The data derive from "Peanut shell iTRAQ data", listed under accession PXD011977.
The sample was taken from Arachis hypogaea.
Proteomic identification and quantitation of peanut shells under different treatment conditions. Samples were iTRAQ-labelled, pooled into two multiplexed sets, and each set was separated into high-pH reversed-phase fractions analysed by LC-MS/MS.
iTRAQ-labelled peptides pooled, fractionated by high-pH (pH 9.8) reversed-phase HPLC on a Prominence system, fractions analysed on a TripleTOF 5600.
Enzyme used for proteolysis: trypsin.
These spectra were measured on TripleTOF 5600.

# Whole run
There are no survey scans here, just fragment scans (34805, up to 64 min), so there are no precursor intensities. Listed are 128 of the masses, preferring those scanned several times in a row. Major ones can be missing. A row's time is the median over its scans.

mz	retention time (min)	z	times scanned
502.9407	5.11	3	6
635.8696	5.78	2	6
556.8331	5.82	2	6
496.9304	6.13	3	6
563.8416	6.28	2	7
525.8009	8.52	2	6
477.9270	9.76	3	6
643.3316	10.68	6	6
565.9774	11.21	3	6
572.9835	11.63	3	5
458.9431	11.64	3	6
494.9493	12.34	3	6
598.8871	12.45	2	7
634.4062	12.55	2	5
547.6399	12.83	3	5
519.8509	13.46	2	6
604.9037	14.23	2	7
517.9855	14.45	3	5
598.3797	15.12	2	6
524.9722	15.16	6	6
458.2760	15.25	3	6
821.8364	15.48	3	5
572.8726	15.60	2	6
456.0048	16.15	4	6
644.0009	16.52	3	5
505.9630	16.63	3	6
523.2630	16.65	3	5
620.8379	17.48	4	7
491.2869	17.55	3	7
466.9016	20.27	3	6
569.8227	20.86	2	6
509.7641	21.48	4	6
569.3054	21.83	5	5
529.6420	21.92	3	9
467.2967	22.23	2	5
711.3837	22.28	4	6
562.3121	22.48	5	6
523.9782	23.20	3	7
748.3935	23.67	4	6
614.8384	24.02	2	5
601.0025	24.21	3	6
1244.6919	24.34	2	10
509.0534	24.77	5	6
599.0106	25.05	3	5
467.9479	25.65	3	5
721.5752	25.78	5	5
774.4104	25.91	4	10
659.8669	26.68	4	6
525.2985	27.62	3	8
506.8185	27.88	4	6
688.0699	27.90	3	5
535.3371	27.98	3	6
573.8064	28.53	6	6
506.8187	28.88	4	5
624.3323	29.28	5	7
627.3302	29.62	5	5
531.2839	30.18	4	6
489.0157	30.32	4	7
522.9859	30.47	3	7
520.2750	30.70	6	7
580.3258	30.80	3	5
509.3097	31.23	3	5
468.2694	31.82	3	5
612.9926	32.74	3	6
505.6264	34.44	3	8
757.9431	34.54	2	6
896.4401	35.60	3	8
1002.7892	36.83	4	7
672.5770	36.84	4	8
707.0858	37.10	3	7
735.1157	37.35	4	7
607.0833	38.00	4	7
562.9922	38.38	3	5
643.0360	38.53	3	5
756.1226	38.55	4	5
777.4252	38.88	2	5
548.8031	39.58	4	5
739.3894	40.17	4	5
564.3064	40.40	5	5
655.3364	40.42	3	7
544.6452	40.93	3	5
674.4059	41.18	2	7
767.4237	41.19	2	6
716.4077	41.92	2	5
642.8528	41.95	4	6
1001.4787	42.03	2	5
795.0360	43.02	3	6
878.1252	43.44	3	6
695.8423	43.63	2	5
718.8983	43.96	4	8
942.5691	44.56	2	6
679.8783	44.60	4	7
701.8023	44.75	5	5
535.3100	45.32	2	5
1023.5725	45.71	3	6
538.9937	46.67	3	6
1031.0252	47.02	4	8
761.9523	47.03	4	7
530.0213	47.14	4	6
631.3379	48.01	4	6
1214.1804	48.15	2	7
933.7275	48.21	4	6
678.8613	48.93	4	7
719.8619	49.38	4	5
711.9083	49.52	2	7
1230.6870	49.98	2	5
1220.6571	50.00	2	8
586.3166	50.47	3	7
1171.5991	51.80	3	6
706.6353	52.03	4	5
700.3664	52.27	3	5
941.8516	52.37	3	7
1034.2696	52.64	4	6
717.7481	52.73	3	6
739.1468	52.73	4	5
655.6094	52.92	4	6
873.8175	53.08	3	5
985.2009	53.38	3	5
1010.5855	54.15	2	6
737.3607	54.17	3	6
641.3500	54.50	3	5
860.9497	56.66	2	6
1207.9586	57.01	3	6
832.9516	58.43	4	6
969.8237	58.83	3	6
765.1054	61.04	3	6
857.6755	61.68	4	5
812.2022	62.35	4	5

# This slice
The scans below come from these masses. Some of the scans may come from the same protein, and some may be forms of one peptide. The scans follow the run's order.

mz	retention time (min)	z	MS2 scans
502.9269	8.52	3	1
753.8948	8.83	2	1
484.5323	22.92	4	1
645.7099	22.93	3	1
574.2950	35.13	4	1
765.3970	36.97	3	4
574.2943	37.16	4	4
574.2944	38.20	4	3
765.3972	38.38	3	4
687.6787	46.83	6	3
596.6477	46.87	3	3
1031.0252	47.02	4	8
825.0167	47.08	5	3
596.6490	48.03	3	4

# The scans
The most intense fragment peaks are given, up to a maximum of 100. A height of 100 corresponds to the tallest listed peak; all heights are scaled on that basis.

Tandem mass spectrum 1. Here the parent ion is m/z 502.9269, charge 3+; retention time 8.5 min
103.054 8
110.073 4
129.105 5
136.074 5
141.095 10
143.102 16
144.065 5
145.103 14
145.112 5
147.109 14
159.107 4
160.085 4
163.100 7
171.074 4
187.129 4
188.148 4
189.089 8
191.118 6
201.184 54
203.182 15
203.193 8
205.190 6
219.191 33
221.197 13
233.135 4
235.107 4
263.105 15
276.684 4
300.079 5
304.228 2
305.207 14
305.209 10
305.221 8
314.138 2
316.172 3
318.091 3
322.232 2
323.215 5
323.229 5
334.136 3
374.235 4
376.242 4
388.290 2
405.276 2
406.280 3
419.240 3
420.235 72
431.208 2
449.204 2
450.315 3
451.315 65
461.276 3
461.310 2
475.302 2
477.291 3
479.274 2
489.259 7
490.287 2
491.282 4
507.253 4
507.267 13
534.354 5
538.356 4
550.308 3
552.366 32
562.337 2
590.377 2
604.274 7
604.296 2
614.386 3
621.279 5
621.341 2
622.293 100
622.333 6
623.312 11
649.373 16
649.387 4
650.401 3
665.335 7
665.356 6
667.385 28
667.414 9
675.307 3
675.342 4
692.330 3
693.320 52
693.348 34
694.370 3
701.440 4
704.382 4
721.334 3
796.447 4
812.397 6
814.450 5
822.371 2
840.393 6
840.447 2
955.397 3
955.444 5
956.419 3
Peak annotations:
276.684: y2 2+
305.209: intact tag
334.136: internal DAF
420.235: b1
451.315: y1
479.274: a2
489.259: b2-H2O
507.267: b2
534.354: y2-H2O
552.366: y2
604.274: b3-H2O
622.293: b3
649.387: y3-H2O
665.335: a4
667.385: y3
675.307: b4-H2O
693.320: b4
796.447: y4-H2O
812.397: a5
814.450: y4
822.371: b5-H2O
840.393: b5
Match: (itraq8)-N(deam)SDAFDTK(itraq8)
Confidence in the match: secure
Source protein: Tyrosinase copper-binding domain-containing protein (Ahy_A03g010959, A0A445DP80)

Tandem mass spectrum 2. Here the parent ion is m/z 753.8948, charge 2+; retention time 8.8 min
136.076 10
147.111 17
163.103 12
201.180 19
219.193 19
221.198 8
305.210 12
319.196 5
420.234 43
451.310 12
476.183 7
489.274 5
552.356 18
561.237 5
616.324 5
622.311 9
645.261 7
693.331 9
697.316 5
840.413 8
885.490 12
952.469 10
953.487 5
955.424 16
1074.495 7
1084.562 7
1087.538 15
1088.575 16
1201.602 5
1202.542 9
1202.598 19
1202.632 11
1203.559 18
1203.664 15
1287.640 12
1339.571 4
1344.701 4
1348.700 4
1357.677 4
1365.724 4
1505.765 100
Same neutral mass as scan 1, in a different charge state and at about the same time. The peaks in common include scan 1's b1, b4, y1 and y2.
Peak annotations:
305.210: intact tag
420.234: b1
451.310: y1
552.356: y2
622.311: b3
693.331: b4
840.413: b5
885.490: y5
955.424: b6
1087.538: y7
Match: (itraq8)-N(deam)SDAFDTK(itraq8)
Confidence in the match: secure
Source protein: Tyrosinase copper-binding domain-containing protein (Ahy_A03g010959, A0A445DP80)

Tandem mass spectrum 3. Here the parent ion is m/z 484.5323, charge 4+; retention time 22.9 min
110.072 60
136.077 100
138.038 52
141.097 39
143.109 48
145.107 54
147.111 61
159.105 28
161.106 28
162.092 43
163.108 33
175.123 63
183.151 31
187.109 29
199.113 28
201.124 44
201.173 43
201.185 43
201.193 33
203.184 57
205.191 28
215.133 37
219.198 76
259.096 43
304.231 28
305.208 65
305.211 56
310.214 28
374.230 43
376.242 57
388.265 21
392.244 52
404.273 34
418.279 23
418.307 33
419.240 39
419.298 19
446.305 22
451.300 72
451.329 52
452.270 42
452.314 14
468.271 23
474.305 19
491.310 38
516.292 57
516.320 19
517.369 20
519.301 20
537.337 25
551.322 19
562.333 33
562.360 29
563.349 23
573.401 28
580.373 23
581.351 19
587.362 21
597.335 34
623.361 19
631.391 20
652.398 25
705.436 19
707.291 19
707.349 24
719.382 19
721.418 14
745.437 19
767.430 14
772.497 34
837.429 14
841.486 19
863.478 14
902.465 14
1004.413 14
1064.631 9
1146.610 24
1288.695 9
Peak annotations:
392.244: b1
451.329: y1
491.310: b2
562.360: b3
652.398: y3
767.430: y4
772.497: b5
1146.610: y8-NH3
Match: (itraq8)-SVAPLVLSPDSNK(itraq8)
Confidence in the match: favoured
Source protein: TRUD domain-containing protein (Ahy_B06g081184, A0A444YKG3), if the peptide is right

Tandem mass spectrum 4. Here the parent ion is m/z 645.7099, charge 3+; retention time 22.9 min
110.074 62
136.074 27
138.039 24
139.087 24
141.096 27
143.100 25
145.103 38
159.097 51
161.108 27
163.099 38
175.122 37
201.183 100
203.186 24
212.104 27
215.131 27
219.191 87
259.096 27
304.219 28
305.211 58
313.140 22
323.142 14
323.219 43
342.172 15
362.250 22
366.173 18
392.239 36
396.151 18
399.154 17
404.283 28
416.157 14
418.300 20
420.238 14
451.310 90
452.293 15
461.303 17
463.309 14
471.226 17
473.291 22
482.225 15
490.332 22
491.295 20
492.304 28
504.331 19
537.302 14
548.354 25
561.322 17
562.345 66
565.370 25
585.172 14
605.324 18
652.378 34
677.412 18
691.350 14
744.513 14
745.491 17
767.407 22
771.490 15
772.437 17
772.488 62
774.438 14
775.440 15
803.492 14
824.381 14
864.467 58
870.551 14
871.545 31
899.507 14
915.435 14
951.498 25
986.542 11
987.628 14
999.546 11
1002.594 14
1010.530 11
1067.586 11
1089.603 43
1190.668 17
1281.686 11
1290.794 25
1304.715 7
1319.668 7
Peak annotations:
305.211: intact tag
392.239: b1
451.310: y1
463.309: a2
473.291: b2-H2O
562.345: b3
565.370: y2
652.378: y3
767.407: y4
772.437: y12 2+
772.488: b5
864.467: y5
871.545: b6
951.498: y6
Match: (itraq8)-SVAPLVLSPDSNK(itraq8)
Confidence in the match: secure
Source protein: TRUD domain-containing protein (Ahy_B06g081184, A0A444YKG3)

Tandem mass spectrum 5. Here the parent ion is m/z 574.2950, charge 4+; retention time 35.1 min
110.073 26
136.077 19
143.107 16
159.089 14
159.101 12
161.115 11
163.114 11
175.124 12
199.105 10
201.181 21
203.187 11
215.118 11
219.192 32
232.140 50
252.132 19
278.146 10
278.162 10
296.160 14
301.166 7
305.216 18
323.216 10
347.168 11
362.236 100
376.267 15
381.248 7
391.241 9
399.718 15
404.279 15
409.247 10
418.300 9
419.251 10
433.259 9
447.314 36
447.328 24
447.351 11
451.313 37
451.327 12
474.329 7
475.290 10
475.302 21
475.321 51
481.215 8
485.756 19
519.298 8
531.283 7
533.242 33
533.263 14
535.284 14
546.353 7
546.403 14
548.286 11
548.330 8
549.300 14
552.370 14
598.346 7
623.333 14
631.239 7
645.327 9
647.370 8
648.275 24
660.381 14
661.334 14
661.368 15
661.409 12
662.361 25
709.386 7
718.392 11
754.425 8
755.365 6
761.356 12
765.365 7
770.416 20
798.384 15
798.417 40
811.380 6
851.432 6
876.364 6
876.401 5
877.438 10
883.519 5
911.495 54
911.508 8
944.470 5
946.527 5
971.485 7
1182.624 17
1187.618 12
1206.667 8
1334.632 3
Peak annotations:
110.073: Imm-H
159.089: Imm-W
215.118: y2-NH3
232.140: y2
296.160: internal PPT
347.168: y3
399.718: b4 2+
409.247: internal LPPT
419.251: b1
533.242: y4
631.239: y5-NH3
648.275: y5
660.381: b9 2+
661.368: b3
761.356: y6
798.417: b4
876.401: y7
911.495: b5
1206.667: b8
Match: (itraq8)-NQNHLPPTLVDLN(deam)WN(deam)GR
Confidence in the match: secure
Source protein: Tyrosinase copper-binding domain-containing protein (Ahy_A03g010959, A0A445DP80)

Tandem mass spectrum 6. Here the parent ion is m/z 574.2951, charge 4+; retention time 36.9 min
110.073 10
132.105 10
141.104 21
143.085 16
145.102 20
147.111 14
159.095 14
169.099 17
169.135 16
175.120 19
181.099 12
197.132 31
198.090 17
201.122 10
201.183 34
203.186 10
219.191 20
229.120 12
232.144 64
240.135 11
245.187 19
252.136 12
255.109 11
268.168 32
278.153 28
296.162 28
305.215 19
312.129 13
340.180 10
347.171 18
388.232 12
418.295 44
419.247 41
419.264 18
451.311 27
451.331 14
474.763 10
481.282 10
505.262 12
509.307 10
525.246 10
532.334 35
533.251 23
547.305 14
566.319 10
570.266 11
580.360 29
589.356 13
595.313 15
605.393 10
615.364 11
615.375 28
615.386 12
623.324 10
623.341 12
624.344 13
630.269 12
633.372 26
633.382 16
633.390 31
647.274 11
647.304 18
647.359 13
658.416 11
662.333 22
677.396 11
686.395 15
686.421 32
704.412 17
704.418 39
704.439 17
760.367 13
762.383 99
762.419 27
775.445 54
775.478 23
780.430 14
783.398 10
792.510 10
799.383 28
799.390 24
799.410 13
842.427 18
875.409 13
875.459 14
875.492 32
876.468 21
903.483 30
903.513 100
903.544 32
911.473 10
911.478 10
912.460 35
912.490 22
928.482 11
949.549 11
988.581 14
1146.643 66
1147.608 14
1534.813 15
Same precursor as scan 5, but 2 min later. A modification may sit on another residue here, which would move the fragments between the two sites. The peaks in common include scan 5's b1, y2, y3 and y4.
Peak annotations:
110.073: Imm-H
175.120: y1
232.144: y2
305.215: intact tag
347.171: y3
419.247: b1
505.262: b6 2+
533.251: y4
547.305: b2
595.313: b8-H2O 2+
630.269: y5-NH3
662.333: b3
760.367: y6
799.390: b4
875.409: y7
912.490: b5
1534.813: b11
Match: (itraq8)-NQN(deam)HLPPTLVDLNWN(deam)GR
Confidence in the match: probable
Source protein: Tyrosinase copper-binding domain-containing protein (Ahy_A03g010959, A0A445DP80)

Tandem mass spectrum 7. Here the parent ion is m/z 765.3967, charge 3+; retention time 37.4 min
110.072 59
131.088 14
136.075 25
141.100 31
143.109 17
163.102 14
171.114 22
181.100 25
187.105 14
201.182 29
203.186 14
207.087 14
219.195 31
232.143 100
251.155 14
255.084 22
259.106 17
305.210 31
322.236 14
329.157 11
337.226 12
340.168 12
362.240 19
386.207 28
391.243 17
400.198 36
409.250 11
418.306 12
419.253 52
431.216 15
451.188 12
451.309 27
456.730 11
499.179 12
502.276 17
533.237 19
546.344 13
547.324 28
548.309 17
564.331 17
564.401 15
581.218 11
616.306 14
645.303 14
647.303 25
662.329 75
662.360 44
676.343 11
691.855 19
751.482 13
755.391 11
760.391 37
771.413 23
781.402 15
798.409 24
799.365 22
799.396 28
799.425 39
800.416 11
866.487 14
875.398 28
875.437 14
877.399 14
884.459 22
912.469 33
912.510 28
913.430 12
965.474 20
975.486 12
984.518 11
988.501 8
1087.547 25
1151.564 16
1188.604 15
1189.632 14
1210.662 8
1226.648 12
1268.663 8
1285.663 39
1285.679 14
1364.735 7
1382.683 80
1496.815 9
Same neutral mass as scan 6, at another charge. The peaks in common include that scan's b1, b3, b4, b5, y2 and y7.
Peak annotations:
110.072: Imm-H
232.143: y2
305.210: intact tag
329.157: y3-H2O
400.198: b4 2+
419.253: b1
533.237: y4
547.324: b2
645.303: b3-NH3
662.329: b3
691.855: y12 2+
781.402: b4-H2O
799.396: b4
875.398: y7
912.469: b5
1087.547: y9
1188.604: y10
1189.632: b8-H2O
1285.663: y11
1382.683: y12
Match: (itraq8)-NQN(deam)HLPPTLVDLNWN(deam)GR
Confidence in the match: favoured
Could also be: (itraq8)-NQ(deam)NHLPPTLVDLNWN(deam)GR (outside chance)
The fragments leave the site open.
Source protein: Tyrosinase copper-binding domain-containing protein (Ahy_A03g010959, A0A445DP80)

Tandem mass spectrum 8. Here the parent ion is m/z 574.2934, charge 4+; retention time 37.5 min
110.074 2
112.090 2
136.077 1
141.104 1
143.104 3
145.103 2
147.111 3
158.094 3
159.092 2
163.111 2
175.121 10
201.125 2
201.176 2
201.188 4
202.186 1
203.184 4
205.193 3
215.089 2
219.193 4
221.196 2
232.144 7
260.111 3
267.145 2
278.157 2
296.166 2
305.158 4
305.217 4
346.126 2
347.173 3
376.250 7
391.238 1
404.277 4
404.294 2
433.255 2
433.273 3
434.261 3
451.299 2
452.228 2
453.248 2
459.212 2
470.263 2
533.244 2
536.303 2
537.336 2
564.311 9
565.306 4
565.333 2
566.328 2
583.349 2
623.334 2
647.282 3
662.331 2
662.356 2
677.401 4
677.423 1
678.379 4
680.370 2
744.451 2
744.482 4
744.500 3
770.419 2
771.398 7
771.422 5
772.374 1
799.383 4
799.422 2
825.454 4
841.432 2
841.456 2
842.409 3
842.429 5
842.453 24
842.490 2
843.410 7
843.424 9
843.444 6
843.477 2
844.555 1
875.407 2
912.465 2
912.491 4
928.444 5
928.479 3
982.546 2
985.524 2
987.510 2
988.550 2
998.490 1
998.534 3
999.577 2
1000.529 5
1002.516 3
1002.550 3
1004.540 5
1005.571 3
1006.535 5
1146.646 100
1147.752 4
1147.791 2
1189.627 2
Peak annotations:
110.074: Imm-H
158.094: y1-NH3
159.092: Imm-W
175.121: y1
232.144: y2
305.217: intact tag
347.173: y3
533.244: y4
647.282: y5
662.331: b3
799.422: b4
875.407: y7
912.491: b5
1189.627: b8-H2O
Match: (itraq8)-N(deam)QNHLPPTLVDLNWN(deam)GR
Confidence in the match: outside chance
Could also be: (itraq8)-NQN(deam)HLPPTLVDLNWN(deam)GR (outside chance)
The fragments leave the site open.
Source protein: Tyrosinase copper-binding domain-containing protein (Ahy_A03g010959, A0A445DP80), if the peptide is right

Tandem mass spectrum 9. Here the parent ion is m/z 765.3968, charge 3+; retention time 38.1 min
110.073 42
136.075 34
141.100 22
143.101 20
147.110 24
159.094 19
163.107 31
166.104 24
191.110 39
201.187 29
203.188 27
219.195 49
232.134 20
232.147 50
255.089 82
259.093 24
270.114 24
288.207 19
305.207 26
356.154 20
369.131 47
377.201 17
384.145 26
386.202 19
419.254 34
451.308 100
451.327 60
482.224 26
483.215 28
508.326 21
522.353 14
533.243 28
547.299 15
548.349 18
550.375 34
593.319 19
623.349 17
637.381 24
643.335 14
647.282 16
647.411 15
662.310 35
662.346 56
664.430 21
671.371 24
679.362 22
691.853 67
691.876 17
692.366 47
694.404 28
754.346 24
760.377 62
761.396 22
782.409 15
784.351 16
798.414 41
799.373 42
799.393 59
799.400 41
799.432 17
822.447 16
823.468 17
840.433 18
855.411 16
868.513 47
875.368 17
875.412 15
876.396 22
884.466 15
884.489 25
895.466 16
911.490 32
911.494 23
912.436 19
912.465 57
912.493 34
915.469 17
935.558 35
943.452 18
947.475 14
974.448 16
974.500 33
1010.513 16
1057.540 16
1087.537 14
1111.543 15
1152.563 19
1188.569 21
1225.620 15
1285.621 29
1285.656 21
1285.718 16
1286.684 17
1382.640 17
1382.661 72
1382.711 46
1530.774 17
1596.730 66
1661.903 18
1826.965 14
Same neutral mass as scan 6, in a different charge state. Recurring here: scan 6's b1, b3, b4, b5, y4, y6 and y7.
Peak annotations:
110.073: Imm-H
159.094: Imm-W
419.254: b1
533.243: y4
643.335: y11 2+
647.282: y5
662.346: b3
691.853: y12 2+
760.377: y6
799.400: b4
875.412: y7
884.489: a5
895.466: b5-NH3
912.493: b5
974.500: b14 2+
1087.537: y9
1285.656: y11
1382.711: y12
Match: (itraq8)-NQN(deam)HLPPTLVDLNWN(deam)GR
Confidence in the match: favoured
Could also be: (itraq8)-NQ(deam)NHLPPTLVDLNWN(deam)GR (outside chance)
The fragments leave the site open.
Source protein: Tyrosinase copper-binding domain-containing protein (Ahy_A03g010959, A0A445DP80)

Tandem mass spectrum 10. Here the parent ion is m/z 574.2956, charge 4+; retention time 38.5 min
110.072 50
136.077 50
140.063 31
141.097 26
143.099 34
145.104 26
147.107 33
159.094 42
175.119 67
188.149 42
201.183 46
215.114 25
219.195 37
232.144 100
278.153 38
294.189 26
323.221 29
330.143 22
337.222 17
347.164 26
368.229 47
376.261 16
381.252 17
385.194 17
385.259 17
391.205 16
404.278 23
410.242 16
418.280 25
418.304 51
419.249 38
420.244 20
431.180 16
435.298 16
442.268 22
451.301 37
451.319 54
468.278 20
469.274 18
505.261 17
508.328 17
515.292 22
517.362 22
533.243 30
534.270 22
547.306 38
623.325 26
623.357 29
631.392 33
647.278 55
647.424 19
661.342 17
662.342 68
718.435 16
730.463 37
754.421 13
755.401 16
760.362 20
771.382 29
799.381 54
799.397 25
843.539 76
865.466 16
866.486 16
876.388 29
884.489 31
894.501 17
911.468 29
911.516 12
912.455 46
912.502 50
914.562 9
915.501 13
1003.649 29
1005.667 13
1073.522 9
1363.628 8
Same precursor as scan 6, but 2 min later. Recurring here: that scan's b4, b5, b6 2+, y1, y2, y3, y4 and y6.
Peak annotations:
110.072: Imm-H
159.094: Imm-W
175.119: y1
215.114: y2-NH3
232.144: y2
330.143: y3-NH3
347.164: y3
391.205: b4-H2O 2+
419.249: b1
505.261: b6 2+
533.243: y4
547.306: b2
647.278: y5
662.342: b3
760.362: y6
799.397: b4
912.502: b5
Match: (itraq8)-NQN(deam)HLPPTLVDLNWN(deam)GR
Confidence in the match: probable
Source protein: Tyrosinase copper-binding domain-containing protein (Ahy_A03g010959, A0A445DP80)

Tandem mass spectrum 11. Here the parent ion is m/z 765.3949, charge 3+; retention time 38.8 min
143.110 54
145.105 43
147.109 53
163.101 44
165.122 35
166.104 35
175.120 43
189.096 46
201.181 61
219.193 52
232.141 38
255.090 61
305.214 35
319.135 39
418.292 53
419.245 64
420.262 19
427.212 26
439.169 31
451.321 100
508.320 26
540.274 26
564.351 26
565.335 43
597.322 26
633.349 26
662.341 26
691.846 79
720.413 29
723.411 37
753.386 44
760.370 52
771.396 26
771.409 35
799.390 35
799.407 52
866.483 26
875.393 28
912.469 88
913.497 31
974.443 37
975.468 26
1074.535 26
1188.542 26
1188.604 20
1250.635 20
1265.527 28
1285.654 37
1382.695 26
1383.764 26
The same neutral mass as scan 10, at another charge and at about the same time. The peaks in common include scan 10's b3, b4, y1, y2 and y6.
Peak annotations:
175.120: y1
232.141: y2
305.214: intact tag
662.341: b3
691.846: y12 2+
760.370: y6
771.409: a4
799.407: b4
875.393: y7
912.469: b5
1188.604: y10
1285.654: y11
1382.695: y12
Match: (itraq8)-NQN(deam)HLPPTLVDLNWN(deam)GR
Confidence in the match: favoured
Could also be: (itraq8)-N(deam)QNHLPPTLVDLNWN(deam)GR (outside chance); (itraq8)-NQ(deam)NHLPPTLVDLNWN(deam)GR (outside chance)
The fragments leave the site open.
Source protein: Tyrosinase copper-binding domain-containing protein (Ahy_A03g010959, A0A445DP80)

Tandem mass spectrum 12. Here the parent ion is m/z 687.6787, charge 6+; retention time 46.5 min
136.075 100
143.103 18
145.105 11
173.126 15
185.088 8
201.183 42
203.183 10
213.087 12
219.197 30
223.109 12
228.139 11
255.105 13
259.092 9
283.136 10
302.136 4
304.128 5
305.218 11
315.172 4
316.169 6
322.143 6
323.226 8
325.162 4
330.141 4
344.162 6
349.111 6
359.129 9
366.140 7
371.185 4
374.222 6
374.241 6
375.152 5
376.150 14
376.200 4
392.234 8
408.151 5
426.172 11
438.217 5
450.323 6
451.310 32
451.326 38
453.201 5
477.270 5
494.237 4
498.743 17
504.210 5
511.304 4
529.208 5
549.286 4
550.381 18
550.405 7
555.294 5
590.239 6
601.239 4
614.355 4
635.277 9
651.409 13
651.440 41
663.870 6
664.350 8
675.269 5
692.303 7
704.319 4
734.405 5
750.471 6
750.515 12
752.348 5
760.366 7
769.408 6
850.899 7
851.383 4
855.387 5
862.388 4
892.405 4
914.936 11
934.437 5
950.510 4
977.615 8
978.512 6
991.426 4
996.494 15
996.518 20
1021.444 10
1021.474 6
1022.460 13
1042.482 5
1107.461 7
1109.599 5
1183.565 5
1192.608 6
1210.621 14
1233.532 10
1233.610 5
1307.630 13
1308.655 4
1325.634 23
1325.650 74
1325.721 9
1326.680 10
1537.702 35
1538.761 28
Peak annotations:
136.075: Imm-Y
376.150: internal PDY
392.234: b1
451.326: y1
498.743: b6 2+
511.304: a2
550.381: y2
555.294: b7 2+
651.440: y3
734.405: b4-H2O
750.515: y4
760.366: b11-H2O 2+
850.899: b12 2+
914.936: b13 2+
977.615: y6
978.512: b6-H2O
996.494: b6
1042.482: b16-NH3 2+
1109.599: b7
1192.608: b8-H2O
1210.621: b8
1307.630: b9-H2O
1308.655: b9-NH3
1325.650: b9
1537.702: b11
Match: (itraq8)-SFGREDITDPDYQNASYVFYDENLNLVTVK(itraq8)
Confidence in the match: probable
Source protein: Tyrosinase copper-binding domain-containing protein (Ahy_A03g010959, A0A445DP80)

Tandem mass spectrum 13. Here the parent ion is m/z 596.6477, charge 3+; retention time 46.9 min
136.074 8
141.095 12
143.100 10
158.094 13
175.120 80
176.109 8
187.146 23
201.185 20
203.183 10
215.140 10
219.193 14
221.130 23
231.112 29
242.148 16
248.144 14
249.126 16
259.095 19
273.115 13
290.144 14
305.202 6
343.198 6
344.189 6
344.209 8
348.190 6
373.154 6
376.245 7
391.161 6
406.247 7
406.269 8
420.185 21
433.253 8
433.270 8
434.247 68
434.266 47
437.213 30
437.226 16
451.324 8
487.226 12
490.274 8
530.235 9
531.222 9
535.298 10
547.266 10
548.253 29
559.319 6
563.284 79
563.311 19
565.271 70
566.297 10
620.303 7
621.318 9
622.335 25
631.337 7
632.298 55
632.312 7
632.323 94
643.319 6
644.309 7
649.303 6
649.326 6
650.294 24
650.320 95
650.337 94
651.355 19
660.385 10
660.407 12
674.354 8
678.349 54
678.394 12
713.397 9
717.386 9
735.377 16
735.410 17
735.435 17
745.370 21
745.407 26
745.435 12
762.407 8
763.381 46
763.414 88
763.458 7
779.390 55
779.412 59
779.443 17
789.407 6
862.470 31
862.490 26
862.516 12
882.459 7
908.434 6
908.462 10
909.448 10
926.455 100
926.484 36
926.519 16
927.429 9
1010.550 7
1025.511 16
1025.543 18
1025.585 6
Peak annotations:
158.094: y1-NH3
175.120: y1
187.146: internal TL-CO
215.140: internal TL
221.130: internal FT-CO
231.112: internal FT-H2O
242.148: internal LQ
249.126: internal FT
273.115: y2-NH3
290.144: y2
343.198: internal TLQ
348.190: internal VFT
391.161: internal QFD
420.185: y3-NH3
434.247: b1
437.213: y3
535.298: a2
547.266: y4-H2O
548.253: y4-NH3
565.271: y4
622.335: a3
632.323: b3-H2O
650.337: b3
678.349: y5
745.407: b4-H2O
763.414: b4
779.412: y6
862.490: b5
908.462: y7-H2O
909.448: y7-NH3
926.484: y7
1025.543: y8
Match: (itraq8)-EESLVFTLQFDR
Confidence in the match: secure
Source protein: Tyrosinase copper-binding domain-containing protein (Ahy_A03g010959, A0A445DP80)

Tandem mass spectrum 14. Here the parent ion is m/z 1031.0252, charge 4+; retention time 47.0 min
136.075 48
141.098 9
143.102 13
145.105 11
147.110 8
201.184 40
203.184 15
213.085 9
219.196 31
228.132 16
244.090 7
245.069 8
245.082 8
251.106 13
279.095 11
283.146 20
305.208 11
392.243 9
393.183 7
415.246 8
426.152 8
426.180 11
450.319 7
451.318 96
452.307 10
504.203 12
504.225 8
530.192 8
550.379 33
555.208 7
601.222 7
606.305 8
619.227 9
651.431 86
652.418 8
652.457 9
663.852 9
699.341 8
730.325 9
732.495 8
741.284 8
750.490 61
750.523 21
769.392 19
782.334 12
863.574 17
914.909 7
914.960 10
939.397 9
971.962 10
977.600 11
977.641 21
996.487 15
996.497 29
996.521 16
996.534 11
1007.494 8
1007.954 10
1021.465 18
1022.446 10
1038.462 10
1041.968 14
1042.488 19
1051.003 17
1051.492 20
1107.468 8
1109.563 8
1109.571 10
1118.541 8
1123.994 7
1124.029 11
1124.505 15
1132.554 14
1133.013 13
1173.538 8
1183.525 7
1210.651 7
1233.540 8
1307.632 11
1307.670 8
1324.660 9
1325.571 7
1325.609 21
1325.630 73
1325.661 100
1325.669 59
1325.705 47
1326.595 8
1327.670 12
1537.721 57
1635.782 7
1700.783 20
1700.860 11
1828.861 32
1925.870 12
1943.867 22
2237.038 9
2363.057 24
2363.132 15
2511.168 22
Same neutral mass as scan 12, at another charge and at about the same time. Recurring here: that scan's b1, b6, b9, b11, y1, y2 and y3.
Peak annotations:
136.075: Imm-Y
213.085: internal DP
228.132: internal NL
244.090: internal EN
279.095: internal DY
392.243: b1
451.318: y1
550.379: y2
555.208: internal FYDE
651.431: y3
732.495: y4-H2O
750.490: y4
863.574: y5
971.962: b14 2+
977.641: y6
996.497: b6
1007.494: b15 2+
1041.968: b16-H2O 2+
1042.488: b16-NH3 2+
1051.003: b16 2+
1109.571: b7
1123.994: b17-NH3 2+
1124.505: b17-NH3 2+ isotope
1173.538: b18-NH3 2+
1210.651: b8
1307.670: b9-H2O
1325.661: b9
1537.721: b11
1700.783: b12
1828.861: b13
1925.870: b14-NH3
2363.132: b18
Match: (itraq8)-SFGREDITDPDYQNASYVFYDENLNLVTVK(itraq8)
Confidence in the match: secure
Source protein: Tyrosinase copper-binding domain-containing protein (Ahy_A03g010959, A0A445DP80)

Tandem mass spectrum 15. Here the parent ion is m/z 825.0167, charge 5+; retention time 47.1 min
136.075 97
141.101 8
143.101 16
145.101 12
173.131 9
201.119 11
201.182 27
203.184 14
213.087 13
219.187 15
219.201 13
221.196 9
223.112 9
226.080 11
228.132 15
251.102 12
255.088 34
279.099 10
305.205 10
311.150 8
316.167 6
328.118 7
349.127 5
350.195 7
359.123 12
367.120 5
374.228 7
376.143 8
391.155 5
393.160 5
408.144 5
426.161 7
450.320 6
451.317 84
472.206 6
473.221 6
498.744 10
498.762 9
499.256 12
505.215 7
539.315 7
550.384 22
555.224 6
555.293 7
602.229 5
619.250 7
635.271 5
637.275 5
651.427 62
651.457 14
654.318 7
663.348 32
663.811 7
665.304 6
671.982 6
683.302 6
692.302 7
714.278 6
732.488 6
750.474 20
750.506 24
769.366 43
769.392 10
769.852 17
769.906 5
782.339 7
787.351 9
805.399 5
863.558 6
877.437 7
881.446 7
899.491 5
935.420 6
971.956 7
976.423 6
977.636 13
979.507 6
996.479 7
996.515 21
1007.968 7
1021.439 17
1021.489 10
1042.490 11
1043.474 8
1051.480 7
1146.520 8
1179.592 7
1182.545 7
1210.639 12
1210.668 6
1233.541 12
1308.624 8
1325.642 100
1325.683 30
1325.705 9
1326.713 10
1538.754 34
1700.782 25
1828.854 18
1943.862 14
The same neutral mass as scan 12, in a different charge state. Shared peaks include that scan's b6, b7 2+, b8, y1, y2, y3, y4 and y6.
Peak annotations:
136.075: Imm-Y
451.317: y1
472.206: internal DENL
498.762: b6 2+
539.315: b2
550.384: y2
555.293: b7 2+
651.427: y3
654.318: b9-H2O 2+
663.348: b9 2+
732.488: y4-H2O
750.506: y4
769.366: b11 2+
971.956: b14 2+
977.636: y6
996.515: b6
1042.490: b16-NH3 2+
1210.639: b8
1308.624: b9-NH3
1325.683: b9
1700.782: b12
1828.854: b13
Match: (itraq8)-SFGREDITDPDYQNASYVFYDENLNLVTVK(itraq8)
Confidence in the match: probable
Source protein: Tyrosinase copper-binding domain-containing protein (Ahy_A03g010959, A0A445DP80)

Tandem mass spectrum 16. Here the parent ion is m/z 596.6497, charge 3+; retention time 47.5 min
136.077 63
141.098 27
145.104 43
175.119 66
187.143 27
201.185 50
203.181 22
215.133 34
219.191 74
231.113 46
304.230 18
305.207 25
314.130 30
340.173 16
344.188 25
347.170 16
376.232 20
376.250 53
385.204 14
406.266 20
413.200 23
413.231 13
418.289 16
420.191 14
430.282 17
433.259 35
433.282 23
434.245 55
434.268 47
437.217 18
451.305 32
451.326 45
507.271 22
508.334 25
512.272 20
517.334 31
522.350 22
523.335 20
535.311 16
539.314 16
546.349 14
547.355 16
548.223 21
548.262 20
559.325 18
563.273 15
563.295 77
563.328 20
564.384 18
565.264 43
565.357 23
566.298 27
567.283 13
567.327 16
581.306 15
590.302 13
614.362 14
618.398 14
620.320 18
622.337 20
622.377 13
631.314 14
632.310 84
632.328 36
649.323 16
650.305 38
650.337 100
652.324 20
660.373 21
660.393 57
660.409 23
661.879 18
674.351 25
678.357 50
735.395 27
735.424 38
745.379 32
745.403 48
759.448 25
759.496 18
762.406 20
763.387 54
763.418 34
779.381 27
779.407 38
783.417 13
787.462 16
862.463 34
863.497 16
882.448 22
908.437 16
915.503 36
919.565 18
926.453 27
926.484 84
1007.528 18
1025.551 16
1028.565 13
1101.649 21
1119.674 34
The same precursor as scan 13. Shared peaks include scan 13's b4, y1, y3, y4, y5, y6, y7 and y8.
Peak annotations:
175.119: y1
406.266: a1
420.191: y3-NH3
437.217: y3
535.311: a2
563.295: b2
565.264: y4
622.337: a3
632.328: b3-H2O
650.337: b3
678.357: y5
735.424: a4
745.403: b4-H2O
763.418: b4
779.407: y6
926.484: y7
1007.528: y8-H2O
1025.551: y8
Match: (itraq8)-EESLVFTLQFDR
Confidence in the match: secure
Source protein: Tyrosinase copper-binding domain-containing protein (Ahy_A03g010959, A0A445DP80)

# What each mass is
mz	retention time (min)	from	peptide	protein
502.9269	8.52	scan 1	(itraq8)-N(deam)SDAFDTK(itraq8)	Tyrosinase copper-binding domain-containing protein (A0A445DP80)
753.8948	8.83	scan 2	(itraq8)-N(deam)SDAFDTK(itraq8)	Tyrosinase copper-binding domain-containing protein (A0A445DP80)
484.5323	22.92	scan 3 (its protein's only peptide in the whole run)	(itraq8)-SVAPLVLSPDSNK(itraq8) (uncertain)	TRUD domain-containing protein (A0A444YKG3), if the peptide is right (rests on one peptide)
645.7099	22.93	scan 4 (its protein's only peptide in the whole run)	(itraq8)-SVAPLVLSPDSNK(itraq8)	TRUD domain-containing protein (A0A444YKG3) (rests on one peptide)
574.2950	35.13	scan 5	(itraq8)-NQNHLPPTLVDLN(deam)WN(deam)GR	Tyrosinase copper-binding domain-containing protein (A0A445DP80)
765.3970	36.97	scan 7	(itraq8)-NQN(deam)HLPPTLVDLNWN(deam)GR (site uncertain)	Tyrosinase copper-binding domain-containing protein (A0A445DP80)
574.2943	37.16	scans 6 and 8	(itraq8)-NQN(deam)HLPPTLVDLNWN(deam)GR	Tyrosinase copper-binding domain-containing protein (A0A445DP80)
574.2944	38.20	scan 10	(itraq8)-NQN(deam)HLPPTLVDLNWN(deam)GR	Tyrosinase copper-binding domain-containing protein (A0A445DP80)
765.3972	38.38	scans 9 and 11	(itraq8)-NQN(deam)HLPPTLVDLNWN(deam)GR (site uncertain)	Tyrosinase copper-binding domain-containing protein (A0A445DP80)
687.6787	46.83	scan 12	(itraq8)-SFGREDITDPDYQNASYVFYDENLNLVTVK(itraq8)	Tyrosinase copper-binding domain-containing protein (A0A445DP80)
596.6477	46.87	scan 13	(itraq8)-EESLVFTLQFDR	Tyrosinase copper-binding domain-containing protein (A0A445DP80)
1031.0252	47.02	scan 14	(itraq8)-SFGREDITDPDYQNASYVFYDENLNLVTVK(itraq8)	Tyrosinase copper-binding domain-containing protein (A0A445DP80)
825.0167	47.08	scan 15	(itraq8)-SFGREDITDPDYQNASYVFYDENLNLVTVK(itraq8)	Tyrosinase copper-binding domain-containing protein (A0A445DP80)
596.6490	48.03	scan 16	(itraq8)-EESLVFTLQFDR	Tyrosinase copper-binding domain-containing protein (A0A445DP80)

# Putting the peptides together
- Scans 1, 2, 5, 6, 7, 9, 10, 11, 12, 13, 14, 15 and 16: 4 peptides of Tyrosinase copper-binding domain-containing protein (Ahy_A03g010959, A0A445DP80). These scans cover residues 247-263, 366-403 and 469-480 of its 573 residues. Scan 8 may belong here too.